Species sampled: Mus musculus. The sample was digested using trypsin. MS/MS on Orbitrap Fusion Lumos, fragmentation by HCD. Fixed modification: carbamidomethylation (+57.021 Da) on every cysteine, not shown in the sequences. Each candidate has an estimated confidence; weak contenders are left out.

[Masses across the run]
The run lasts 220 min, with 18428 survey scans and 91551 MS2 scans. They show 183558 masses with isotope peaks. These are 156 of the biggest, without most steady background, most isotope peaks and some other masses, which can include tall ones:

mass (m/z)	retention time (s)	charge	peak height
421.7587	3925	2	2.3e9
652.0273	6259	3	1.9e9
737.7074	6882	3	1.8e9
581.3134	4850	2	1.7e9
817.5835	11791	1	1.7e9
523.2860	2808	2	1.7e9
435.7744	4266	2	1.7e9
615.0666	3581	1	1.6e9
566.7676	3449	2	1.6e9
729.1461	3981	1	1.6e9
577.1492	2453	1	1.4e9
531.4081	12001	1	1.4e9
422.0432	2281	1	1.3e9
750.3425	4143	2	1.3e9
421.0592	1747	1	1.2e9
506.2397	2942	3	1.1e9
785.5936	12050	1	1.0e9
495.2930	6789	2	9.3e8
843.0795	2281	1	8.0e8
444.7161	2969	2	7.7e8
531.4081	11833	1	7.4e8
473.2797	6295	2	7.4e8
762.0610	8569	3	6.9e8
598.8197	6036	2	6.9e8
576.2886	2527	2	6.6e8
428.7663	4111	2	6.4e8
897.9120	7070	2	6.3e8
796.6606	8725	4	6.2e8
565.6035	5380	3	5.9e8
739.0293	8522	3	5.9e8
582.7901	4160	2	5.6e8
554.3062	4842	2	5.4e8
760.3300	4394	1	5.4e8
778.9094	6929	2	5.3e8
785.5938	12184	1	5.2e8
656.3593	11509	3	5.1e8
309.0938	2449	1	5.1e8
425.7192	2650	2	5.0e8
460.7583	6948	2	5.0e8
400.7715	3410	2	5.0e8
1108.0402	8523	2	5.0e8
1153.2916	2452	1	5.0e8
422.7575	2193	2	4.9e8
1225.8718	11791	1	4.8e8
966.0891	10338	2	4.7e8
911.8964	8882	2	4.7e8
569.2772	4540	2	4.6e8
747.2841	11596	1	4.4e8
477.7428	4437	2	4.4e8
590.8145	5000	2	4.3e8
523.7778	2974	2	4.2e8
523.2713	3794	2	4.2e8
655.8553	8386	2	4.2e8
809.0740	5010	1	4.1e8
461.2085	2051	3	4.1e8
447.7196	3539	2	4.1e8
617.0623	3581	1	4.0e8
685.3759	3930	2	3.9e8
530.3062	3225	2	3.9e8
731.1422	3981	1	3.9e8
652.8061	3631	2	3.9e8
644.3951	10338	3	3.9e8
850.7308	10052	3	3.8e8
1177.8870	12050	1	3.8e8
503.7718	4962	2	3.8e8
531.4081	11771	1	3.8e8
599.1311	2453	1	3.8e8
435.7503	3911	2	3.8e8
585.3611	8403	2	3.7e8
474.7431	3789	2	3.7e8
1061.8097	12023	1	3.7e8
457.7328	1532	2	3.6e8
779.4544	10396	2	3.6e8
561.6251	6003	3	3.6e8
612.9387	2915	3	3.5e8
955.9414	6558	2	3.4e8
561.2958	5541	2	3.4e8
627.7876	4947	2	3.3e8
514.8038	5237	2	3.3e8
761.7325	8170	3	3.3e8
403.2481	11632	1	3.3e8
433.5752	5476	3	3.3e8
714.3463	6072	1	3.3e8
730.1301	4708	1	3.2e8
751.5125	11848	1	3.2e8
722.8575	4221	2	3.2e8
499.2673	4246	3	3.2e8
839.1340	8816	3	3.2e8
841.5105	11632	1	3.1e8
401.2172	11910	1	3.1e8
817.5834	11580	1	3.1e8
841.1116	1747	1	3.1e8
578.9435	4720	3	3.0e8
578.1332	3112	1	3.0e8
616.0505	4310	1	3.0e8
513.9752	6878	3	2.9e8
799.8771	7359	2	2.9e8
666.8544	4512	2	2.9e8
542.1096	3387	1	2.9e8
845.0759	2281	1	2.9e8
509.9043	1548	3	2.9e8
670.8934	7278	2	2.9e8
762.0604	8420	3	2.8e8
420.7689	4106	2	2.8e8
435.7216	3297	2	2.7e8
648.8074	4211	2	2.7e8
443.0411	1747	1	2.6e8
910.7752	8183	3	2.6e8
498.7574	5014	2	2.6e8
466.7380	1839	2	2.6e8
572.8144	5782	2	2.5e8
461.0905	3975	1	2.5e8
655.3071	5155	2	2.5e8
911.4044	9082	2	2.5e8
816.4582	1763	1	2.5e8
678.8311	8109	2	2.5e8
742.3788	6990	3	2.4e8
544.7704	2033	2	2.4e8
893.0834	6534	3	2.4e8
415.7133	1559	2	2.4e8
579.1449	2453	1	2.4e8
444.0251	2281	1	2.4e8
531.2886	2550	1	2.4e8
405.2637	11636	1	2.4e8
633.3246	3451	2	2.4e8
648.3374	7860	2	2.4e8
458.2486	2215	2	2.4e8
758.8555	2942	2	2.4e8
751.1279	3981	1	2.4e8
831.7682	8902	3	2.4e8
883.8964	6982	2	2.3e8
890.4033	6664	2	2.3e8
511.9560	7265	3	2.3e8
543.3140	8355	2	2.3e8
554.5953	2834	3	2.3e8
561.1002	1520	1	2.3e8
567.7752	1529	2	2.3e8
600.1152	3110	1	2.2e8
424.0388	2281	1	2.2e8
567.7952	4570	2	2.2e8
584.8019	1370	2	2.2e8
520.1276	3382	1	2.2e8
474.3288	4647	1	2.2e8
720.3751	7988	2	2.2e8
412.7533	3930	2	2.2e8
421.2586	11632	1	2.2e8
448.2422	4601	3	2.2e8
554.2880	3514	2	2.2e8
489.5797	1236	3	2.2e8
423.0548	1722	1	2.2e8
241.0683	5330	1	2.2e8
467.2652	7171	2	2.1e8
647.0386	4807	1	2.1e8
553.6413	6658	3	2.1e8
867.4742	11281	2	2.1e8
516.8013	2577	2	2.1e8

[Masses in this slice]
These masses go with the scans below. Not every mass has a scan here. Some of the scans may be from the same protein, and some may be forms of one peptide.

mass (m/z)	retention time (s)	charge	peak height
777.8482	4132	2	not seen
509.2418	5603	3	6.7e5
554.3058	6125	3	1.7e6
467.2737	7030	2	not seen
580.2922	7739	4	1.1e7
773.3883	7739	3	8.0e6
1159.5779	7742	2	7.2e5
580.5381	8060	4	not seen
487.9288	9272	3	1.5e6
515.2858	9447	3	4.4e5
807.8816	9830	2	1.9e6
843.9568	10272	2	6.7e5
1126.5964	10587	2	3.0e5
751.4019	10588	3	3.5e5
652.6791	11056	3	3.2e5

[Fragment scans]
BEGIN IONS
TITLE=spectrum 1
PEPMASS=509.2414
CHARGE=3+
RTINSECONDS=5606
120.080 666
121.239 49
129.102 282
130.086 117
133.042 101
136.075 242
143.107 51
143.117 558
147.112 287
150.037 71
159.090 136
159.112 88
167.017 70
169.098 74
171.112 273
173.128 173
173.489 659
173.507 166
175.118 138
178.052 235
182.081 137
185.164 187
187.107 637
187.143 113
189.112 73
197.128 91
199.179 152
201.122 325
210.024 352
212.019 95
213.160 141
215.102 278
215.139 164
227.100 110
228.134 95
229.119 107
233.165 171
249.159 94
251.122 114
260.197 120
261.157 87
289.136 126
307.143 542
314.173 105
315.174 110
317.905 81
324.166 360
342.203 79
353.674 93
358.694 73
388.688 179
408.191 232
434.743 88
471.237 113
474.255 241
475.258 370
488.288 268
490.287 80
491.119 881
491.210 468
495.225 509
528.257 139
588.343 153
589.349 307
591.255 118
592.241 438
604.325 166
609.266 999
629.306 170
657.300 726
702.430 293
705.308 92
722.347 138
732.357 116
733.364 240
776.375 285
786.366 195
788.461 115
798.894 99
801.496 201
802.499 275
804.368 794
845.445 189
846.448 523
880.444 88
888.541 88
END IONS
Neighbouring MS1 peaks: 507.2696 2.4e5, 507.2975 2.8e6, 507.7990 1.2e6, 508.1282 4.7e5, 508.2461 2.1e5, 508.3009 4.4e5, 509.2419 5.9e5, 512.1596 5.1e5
Match: SVHFGEFLNSTCK (confident, 99%)
From: Maestro heat-like repeat-containing protein family member 1 (Mroh1, E0CZ22)
Fragment ions:
609.266 → y5
804.368 → b7
657.300 → b6
120.080 → F immonium
187.107 → b2
307.143 → y2
495.225 → y4
592.241 → y5-NH3
324.166 → b3
147.112 → y1
776.375 → a7
129.102 → y1-H2O
408.191 → y3
786.366 → b7-H2O
629.306 → a6
528.257 → b5
722.347 → y6
591.255 → y5-H2O
130.086 → y1-NH3
471.237 → b4
133.042 → C(cam) immonium
159.112 → a2
169.098 → b2-H2O

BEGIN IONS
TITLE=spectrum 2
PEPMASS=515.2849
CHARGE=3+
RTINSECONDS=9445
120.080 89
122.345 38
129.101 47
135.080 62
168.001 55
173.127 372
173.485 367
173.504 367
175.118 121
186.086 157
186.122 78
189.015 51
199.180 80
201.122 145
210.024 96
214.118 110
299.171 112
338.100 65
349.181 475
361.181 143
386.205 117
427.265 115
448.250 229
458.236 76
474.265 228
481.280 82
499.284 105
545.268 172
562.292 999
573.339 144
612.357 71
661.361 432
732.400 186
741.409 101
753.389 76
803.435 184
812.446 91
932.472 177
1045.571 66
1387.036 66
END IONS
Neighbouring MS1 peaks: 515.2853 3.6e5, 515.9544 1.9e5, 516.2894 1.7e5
Match: SLGQILEAAVNVSSR (confident, 99%)
From: Maestro heat-like repeat-containing protein family member 1 (Mroh1, E0CZ22)
Fragment ions:
562.292 → y5
349.181 → y3
661.361 → y6
173.127 → a2
448.250 → y4
732.400 → y7
803.435 → y8
932.472 → y9
545.268 → y5-NH3
186.086 → int(GQ)
201.122 → b2
175.118 → y1
386.205 → b4
299.171 → int(LGQ)
214.118 → int(VN)
499.284 → b5
741.409 → b7
812.446 → b8
481.280 → b5-H2O
186.122 → int(VN-CO)
458.236 → y9-NH3++
1045.571 → y10

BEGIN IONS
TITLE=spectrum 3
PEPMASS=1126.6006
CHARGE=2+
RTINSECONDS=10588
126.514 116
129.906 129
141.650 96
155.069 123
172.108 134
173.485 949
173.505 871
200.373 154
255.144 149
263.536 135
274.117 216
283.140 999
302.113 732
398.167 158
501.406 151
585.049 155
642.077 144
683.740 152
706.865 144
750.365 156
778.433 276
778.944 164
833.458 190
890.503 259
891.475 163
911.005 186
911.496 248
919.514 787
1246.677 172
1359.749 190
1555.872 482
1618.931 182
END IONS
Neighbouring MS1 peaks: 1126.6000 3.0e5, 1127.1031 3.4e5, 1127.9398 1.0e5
Match: DWLPGQPVLENLSQSIQLSK (fairly confident, 90%)
From: Toll-like receptor 7 (Tlr7, P58681)
Fragment ions:
283.140 → int(PGQ)
919.514 → y17++
302.113 → b2
1555.872 → y14
778.433 → y14++
890.503 → y8
274.117 → a2
1359.749 → y12
833.458 → y15-H2O++
911.005 → y17-NH3++
1246.677 → y11

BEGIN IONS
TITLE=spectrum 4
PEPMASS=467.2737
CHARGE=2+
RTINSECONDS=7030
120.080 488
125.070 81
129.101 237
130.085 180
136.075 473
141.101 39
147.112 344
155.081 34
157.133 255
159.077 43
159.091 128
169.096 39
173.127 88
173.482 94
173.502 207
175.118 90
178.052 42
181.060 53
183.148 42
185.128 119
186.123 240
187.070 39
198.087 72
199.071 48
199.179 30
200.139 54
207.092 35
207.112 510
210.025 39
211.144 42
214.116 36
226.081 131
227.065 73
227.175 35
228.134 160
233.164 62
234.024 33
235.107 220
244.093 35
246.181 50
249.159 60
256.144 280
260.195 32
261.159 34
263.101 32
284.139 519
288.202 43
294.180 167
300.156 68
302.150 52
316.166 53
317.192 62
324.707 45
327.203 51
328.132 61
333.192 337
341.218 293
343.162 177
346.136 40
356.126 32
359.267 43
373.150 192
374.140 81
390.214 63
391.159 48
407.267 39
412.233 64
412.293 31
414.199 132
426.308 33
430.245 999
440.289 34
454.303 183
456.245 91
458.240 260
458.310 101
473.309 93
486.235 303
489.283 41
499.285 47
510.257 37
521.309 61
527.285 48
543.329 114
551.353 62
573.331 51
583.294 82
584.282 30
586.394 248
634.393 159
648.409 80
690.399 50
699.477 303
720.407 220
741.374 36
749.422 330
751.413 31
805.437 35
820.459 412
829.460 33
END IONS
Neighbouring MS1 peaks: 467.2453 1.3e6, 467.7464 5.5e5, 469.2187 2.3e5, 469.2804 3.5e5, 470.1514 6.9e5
Match: IADLNIFK (confident, 99%)
From: Toll-like receptor 7 (Tlr7, P58681)
Fragment ions:
120.080 → F immonium
820.459 → y7
147.112 → y1
749.422 → y6
341.218 → int(LNI)
157.133 → a2
129.101 → y1-H2O
130.085 → y1-NH3
343.162 → int(DLN)
294.180 → y2
634.393 → y5
414.199 → int(ADLN)
185.128 → b2
456.245 → int(DLNI)
300.156 → b3
521.309 → y4
527.285 → b5
499.285 → a5
407.267 → y3
510.257 → b5-NH3
261.159 → y4++
Likely co-fragmented peptide: QDFLPWK (2+), giving b2 244.093, y2 333.192, b3 391.159, y3 430.245, y4 543.329, y5 690.399

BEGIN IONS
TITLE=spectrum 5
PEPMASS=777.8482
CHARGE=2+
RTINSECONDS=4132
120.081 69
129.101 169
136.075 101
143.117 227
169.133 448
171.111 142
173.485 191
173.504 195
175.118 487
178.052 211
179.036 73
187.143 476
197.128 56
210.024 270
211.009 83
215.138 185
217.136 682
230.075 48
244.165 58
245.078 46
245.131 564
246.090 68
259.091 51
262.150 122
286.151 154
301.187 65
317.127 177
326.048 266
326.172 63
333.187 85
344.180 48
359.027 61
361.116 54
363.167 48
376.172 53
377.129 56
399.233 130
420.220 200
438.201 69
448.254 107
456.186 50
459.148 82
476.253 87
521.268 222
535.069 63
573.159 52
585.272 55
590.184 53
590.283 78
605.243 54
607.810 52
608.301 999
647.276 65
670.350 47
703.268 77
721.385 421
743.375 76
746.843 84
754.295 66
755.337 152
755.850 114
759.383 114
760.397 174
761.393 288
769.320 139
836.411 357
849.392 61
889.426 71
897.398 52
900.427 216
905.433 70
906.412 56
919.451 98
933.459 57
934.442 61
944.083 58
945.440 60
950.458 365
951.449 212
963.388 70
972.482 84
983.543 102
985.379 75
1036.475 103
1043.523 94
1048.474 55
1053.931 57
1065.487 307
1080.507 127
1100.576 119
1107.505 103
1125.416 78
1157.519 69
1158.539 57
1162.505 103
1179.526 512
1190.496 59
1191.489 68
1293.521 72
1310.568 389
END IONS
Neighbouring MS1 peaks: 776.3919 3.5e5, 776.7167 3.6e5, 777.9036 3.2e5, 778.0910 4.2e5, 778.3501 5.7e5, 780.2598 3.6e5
Match: LMMNDNDISTSASR (confident, 99%)
From: Toll-like receptor 7 (Tlr7, P58681)
Fragment ions:
608.301 → y6
217.136 → a2
245.131 → b2
1179.526 → y11
175.118 → y1
721.385 → y7
1310.568 → y12
950.458 → y9
836.411 → y8
1065.487 → y10
521.268 → y5
420.220 → y4
262.150 → y2
1162.505 → y11-NH3
333.187 → y3
459.148 → int(NDND)
590.283 → y6-H2O
246.090 → int(MN)
647.276 → y12-NH3++
377.129 → int(MMN)
361.116 → int(MND)
605.243 → b5
376.172 → b3
230.075 → int(ND)

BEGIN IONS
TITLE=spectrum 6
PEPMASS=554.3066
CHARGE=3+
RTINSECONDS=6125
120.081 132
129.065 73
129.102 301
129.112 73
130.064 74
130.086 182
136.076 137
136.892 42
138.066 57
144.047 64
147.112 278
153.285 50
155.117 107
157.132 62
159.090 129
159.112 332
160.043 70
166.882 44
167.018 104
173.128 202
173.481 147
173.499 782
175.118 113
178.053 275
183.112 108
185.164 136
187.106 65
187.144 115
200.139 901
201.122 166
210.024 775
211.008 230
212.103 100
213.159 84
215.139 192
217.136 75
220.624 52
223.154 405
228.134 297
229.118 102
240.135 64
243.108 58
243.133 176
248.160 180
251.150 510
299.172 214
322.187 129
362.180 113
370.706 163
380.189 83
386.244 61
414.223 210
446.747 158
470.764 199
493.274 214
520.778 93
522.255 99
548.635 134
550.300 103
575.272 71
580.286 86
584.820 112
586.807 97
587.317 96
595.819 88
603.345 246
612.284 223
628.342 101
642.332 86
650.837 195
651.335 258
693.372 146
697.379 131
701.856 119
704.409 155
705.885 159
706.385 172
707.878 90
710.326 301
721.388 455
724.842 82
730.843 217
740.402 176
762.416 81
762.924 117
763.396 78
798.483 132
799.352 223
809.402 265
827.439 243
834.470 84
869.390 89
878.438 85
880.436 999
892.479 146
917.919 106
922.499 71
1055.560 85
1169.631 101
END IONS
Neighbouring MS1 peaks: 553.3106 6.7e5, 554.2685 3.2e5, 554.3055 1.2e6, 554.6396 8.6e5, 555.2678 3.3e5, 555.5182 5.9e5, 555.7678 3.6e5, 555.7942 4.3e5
Match: HLEILDLSHNQLTK (confident, 99%)
From: Toll-like receptor 7 (Tlr7, P58681)
Fragment ions:
251.150 → b2
721.388 → b6
223.154 → a2
129.102 → y1-H2O
147.112 → y1
651.335 → b11++ iso1
603.345 → y5
827.439 → y7
493.274 → b4
414.223 → y7++
470.764 → y8++
650.837 → b11++
130.086 → y1-NH3
248.160 → y2
740.402 → y6
706.385 → y12++ iso1
370.706 → y6++
705.885 → y12++
548.635 → prec-NH3+++
697.379 → y12-NH3++
762.924 → y13++ iso1
362.180 → b3-H2O
584.820 → y10++
586.807 → b10++
520.778 → b9-H2O++
642.332 → b11-NH3++
1055.560 → y9
834.470 → b7
380.189 → b3
762.416 → y13++
922.499 → y8-H2O

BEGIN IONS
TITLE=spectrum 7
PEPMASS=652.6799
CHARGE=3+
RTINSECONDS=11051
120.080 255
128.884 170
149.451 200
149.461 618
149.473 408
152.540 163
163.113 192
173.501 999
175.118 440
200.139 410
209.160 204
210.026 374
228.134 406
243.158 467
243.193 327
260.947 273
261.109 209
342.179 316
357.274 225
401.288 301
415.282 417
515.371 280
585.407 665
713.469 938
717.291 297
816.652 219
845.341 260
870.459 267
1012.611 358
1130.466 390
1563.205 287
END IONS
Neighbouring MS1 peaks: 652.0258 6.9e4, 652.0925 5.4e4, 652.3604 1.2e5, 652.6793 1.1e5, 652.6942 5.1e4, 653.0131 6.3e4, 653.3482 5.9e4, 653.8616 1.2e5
Match: NLDPCSSAVDALQALLLR (fairly confident, 90%)
From: Maestro heat-like repeat-containing protein family member 1 (Mroh1, E0CZ22)
Fragment ions:
713.469 → y6
585.407 → y5
175.118 → y1
200.139 → a2
228.134 → b2
1130.466 → b11
1012.611 → y9
401.288 → y3
845.341 → b8

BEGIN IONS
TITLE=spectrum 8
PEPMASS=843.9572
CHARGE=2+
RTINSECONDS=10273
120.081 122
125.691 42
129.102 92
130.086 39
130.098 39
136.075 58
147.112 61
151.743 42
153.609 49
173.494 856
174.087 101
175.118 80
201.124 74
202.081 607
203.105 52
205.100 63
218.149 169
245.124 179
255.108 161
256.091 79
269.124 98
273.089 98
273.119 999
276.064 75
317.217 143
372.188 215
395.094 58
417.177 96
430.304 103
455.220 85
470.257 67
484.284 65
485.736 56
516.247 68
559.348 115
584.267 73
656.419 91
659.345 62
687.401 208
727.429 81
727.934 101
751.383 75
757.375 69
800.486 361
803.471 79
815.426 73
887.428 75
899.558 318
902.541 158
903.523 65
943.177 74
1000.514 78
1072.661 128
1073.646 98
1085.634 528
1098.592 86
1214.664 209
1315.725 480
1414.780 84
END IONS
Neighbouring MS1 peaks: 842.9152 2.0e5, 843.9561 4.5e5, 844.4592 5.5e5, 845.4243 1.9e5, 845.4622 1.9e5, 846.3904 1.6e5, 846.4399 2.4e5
Match: NSAVTEWVLQELVAK (confident, 99%)
From: Toll-like receptor 7 (Tlr7, P58681)
Fragment ions:
273.119 → b3
202.081 → b2
1085.634 → y9
1315.725 → y11
800.486 → y7
899.558 → y8
372.188 → b4
1214.664 → y10
687.401 → y6
245.124 → a3
218.149 → y2
255.108 → b3-H2O
317.217 → y3
559.348 → y5
430.304 → y4
174.087 → a2
417.177 → int(TEW)
129.102 → y1-H2O
455.220 → b5-H2O
1414.780 → y12
256.091 → b3-NH3
1000.514 → b9
887.428 → b8
201.124 → y2-NH3
584.267 → b6-H2O
516.247 → int(VTEW)
470.257 → int(VLQE)
147.112 → y1
130.086 → y1-NH3

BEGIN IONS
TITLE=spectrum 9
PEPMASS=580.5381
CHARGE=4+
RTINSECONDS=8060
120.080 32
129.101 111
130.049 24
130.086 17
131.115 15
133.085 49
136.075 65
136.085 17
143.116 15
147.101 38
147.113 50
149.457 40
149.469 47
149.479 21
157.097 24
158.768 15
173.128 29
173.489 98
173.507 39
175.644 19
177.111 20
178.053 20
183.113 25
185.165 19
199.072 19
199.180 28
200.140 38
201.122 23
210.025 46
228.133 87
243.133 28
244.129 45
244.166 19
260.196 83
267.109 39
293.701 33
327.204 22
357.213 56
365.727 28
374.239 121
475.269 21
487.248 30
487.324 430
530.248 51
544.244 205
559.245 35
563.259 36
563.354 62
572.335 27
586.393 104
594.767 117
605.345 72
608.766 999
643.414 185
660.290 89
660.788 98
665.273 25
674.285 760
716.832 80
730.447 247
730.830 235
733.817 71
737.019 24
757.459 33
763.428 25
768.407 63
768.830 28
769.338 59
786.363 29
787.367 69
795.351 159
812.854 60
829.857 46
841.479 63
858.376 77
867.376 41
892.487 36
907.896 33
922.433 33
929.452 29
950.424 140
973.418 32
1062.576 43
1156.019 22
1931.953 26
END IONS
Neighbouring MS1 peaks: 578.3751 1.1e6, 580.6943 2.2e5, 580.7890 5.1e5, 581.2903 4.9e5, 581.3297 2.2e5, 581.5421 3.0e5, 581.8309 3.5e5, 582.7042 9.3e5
Match: TREGN(+0.98)DLYHEMIESGVINLK (fairly confident, 90%)
From: ATP synthase F(1) complex catalytic subunit beta, mitochondrial (Atp5f1b, P56480)
Fragment ions:
608.766 → b10++
487.324 → y4
730.447 → y7
730.830 → b12++
544.244 → b9++
643.414 → y6
795.351 → b13++
950.424 → b8
374.239 → y3
129.101 → y1-H2O
586.393 → y5
228.133 → int(IN)
260.196 → y2
858.376 → b15-H2O++
787.367 → b7
136.075 → Y immonium
841.479 → y8-H2O
357.213 → y3-NH3
147.113 → y1
829.857 → b14-H2O++
244.129 → int(SGV)
867.376 → b15++
267.109 → int(HE)
200.140 → int(IN-CO)
559.245 → b5
922.433 → a8
907.896 → b16-H2O++
293.701 → y5++
929.452 → y16-H2O++
243.133 → int(IE)
365.727 → y7++
665.273 → b11-H2O++
157.097 → int(GV)
327.204 → int(VIN)
244.166 → y4++
130.086 → y1-NH3

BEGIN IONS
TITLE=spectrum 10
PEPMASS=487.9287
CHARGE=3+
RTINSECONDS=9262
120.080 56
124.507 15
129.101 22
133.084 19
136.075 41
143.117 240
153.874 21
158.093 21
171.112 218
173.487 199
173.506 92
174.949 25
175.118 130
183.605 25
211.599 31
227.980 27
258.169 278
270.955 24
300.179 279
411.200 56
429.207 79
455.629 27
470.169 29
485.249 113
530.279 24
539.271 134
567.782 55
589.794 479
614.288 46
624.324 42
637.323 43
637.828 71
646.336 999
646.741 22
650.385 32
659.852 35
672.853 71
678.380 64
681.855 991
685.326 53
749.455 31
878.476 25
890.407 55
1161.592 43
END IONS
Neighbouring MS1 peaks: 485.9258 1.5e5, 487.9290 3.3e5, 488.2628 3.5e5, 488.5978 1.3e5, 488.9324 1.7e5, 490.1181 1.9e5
Match: no peptide assigned

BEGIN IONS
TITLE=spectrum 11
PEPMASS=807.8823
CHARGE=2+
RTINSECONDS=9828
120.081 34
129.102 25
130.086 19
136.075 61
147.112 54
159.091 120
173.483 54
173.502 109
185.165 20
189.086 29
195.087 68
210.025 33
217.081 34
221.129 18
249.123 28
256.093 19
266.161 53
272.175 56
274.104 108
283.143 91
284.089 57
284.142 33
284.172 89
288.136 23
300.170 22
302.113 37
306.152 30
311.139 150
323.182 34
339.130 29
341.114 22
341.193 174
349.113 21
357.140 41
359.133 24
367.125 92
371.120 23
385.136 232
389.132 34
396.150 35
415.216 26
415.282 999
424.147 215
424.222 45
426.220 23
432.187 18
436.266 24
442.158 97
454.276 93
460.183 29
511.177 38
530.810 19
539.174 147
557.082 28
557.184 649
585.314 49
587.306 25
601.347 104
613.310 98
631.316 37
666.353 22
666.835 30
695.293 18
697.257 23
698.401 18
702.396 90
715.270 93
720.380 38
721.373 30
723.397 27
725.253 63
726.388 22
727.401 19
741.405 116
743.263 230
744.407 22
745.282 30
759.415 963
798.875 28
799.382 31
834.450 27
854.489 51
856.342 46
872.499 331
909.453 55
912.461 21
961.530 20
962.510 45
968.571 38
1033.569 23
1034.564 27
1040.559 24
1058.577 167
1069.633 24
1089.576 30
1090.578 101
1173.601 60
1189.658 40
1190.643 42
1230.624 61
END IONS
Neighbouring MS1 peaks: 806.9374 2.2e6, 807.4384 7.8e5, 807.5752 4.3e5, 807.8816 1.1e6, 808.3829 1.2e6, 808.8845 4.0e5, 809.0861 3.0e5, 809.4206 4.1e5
Match: (-17.03)-QGDTGDWIGTFLGHK (confident, 99%)
From: Serine-threonine kinase receptor-associated protein (Strap, Q9Z1Z2)
Fragment ions:
759.415 → y7
557.184 → b6
872.499 → y8
385.136 → b4
743.263 → b7
424.147 → b5-H2O
341.193 → y3
1058.577 → y9
539.174 → b6-H2O
159.091 → W immonium
741.405 → y7-H2O
274.104 → int(GDT)
601.347 → y5
442.158 → b5
454.276 → y4
715.270 → a7
367.125 → b4-H2O
702.396 → y6
284.172 → y2
195.087 → int(GH)
725.253 → b7-H2O
1230.624 → y11
1173.601 → y10
284.089 → b3
272.175 → int(WI-CO)
147.112 → y1
266.161 → y2-H2O
854.489 → y8-H2O
856.342 → b8
357.140 → a4
302.113 → int(DW)
120.081 → F immonium
389.132 → int(DTGD)
217.081 → int(DT)
323.182 → y3-H2O
799.382 → prec-H2O++ iso1
189.086 → int(DT-CO)
460.183 → int(TGDW)
249.123 → int(TF)
798.875 → prec-H2O++
129.102 → y1-H2O
587.306 → y10++
436.266 → y4-H2O
1040.559 → y9-H2O
359.133 → int(GDW)
300.170 → int(WI)
256.093 → a3
130.086 → y1-NH3
221.129 → int(TF-CO)

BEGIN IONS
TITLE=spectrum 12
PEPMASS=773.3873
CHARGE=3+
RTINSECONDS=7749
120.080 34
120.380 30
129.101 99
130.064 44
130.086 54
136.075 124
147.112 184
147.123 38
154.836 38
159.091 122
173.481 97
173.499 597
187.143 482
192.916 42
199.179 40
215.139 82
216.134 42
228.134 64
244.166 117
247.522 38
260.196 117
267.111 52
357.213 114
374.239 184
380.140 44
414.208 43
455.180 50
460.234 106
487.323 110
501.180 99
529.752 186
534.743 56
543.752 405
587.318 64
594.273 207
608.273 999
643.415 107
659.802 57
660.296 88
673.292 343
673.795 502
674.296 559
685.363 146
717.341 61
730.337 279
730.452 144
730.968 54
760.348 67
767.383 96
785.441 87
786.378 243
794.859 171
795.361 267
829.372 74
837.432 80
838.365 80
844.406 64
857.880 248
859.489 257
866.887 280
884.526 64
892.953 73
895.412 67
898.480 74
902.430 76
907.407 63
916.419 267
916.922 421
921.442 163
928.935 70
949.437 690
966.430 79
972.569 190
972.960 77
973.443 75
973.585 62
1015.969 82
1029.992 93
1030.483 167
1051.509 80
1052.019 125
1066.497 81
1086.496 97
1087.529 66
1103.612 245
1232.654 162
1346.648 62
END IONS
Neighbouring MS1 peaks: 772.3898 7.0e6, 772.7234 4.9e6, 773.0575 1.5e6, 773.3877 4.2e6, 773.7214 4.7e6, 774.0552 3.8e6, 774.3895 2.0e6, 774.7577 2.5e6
Against scan 9, this peptide measures about 0.98 Da lighter. Shared peaks include that scan's y1, y2, y3, y4, y4++, y6 and y7. Shifted by that mass, divided by the ion's charge: scan 9's b7 to 786.378, b8 to 949.437, b9++ to 543.752, b10++ to 608.273, b12++ to 730.337.
Match: TREGNDLYHEMIESGVINLK (confident, 99%)
From: ATP synthase F(1) complex catalytic subunit beta, mitochondrial (Atp5f1b, P56480)
Fragment ions:
608.273 → b10++
949.437 → b8
674.296 → b11++ iso1
673.795 → b11++
916.922 → b16++ iso1
543.752 → b9++
673.292 → b6
866.887 → b15++
730.337 → b12++
795.361 → b13++ iso1
916.419 → b16++
859.489 → y8
857.880 → b15-H2O++
1103.612 → y10
786.378 → b7
972.569 → y9
374.239 → y3
147.112 → y1
794.859 → b13++
921.442 → a8
1232.654 → y11
685.363 → y12++
730.452 → y7
136.075 → Y immonium
244.166 → y4++
260.196 → y2
357.213 → y3-NH3
487.323 → y4
643.415 → y6
129.101 → y1-H2O
1086.496 → b9
767.383 → prec-H2O+++
1029.992 → b18++
838.365 → b14++
972.960 → b17++
829.372 → b14-H2O++
228.134 → int(IN)
907.407 → b16-H2O++
534.743 → b9-H2O++
130.086 → y1-NH3
267.111 → int(HE)

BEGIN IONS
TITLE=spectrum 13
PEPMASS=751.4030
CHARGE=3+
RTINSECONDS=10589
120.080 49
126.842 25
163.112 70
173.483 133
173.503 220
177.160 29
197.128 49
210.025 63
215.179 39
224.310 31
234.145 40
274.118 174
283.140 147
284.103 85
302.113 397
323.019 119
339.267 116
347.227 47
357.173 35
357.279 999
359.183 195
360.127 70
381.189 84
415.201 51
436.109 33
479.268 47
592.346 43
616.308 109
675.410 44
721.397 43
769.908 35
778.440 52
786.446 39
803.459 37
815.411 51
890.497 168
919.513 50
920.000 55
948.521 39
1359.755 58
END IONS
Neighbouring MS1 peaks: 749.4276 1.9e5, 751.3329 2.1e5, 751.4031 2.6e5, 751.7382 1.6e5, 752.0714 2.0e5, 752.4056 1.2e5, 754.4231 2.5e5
Same neutral mass as scan 3, in a different charge state and at about the same time. Shared peaks include that scan's b2, y8, y12, y14++ and y17++.
Match: DWLPGQPVLENLSQSIQLSK (fairly confident, 90%)
From: Toll-like receptor 7 (Tlr7, P58681)
Fragment ions:
302.113 → b2
274.118 → a2
890.497 → y8
283.140 → int(PGQ)
284.103 → b2-H2O
1359.755 → y12
778.440 → y14++
415.201 → b3
919.513 → y17++
347.227 → y3
675.410 → y6
721.397 → y13-NH3++
592.346 → int(PGQPVL)
234.145 → y2
786.446 → y7-NH3
803.459 → y7

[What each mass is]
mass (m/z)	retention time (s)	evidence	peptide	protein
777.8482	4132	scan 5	LMMNDNDISTSASR	Tlr7
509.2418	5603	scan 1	SVHFGEFLNSTCK	Mroh1
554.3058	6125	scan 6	HLEILDLSHNQLTK	Tlr7
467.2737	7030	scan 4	IADLNIFK	Tlr7
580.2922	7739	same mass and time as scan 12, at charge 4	TREGNDLYHEMIESGVINLK	Atp5f1b
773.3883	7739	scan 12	TREGNDLYHEMIESGVINLK	Atp5f1b
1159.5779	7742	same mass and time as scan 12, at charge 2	TREGNDLYHEMIESGVINLK	Atp5f1b
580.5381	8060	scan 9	TREGN(+0.98)DLYHEMIESGVINLK	Atp5f1b
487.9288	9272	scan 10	unknown	-
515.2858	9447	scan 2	SLGQILEAAVNVSSR	Mroh1
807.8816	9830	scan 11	(-17.03)-QGDTGDWIGTFLGHK	Strap
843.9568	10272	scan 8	NSAVTEWVLQELVAK	Tlr7
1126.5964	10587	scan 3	DWLPGQPVLENLSQSIQLSK	Tlr7
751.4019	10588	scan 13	DWLPGQPVLENLSQSIQLSK	Tlr7
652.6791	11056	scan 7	NLDPCSSAVDALQALLLR	Mroh1

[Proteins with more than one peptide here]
- Scans 1, 2 and 7: 3 peptides of Maestro heat-like repeat-containing protein family member 1 (Mroh1, E0CZ22). These scans cover residues 286-300, 1258-1275 and 1542-1554 of its 1640 residues.
- Scans 3, 4, 5, 6, 8 and 13: 5 peptides of Toll-like receptor 7 (Tlr7, P58681). These scans cover residues 411-418, 602-615, 701-714, 902-916 and 933-952 of its 1050 residues.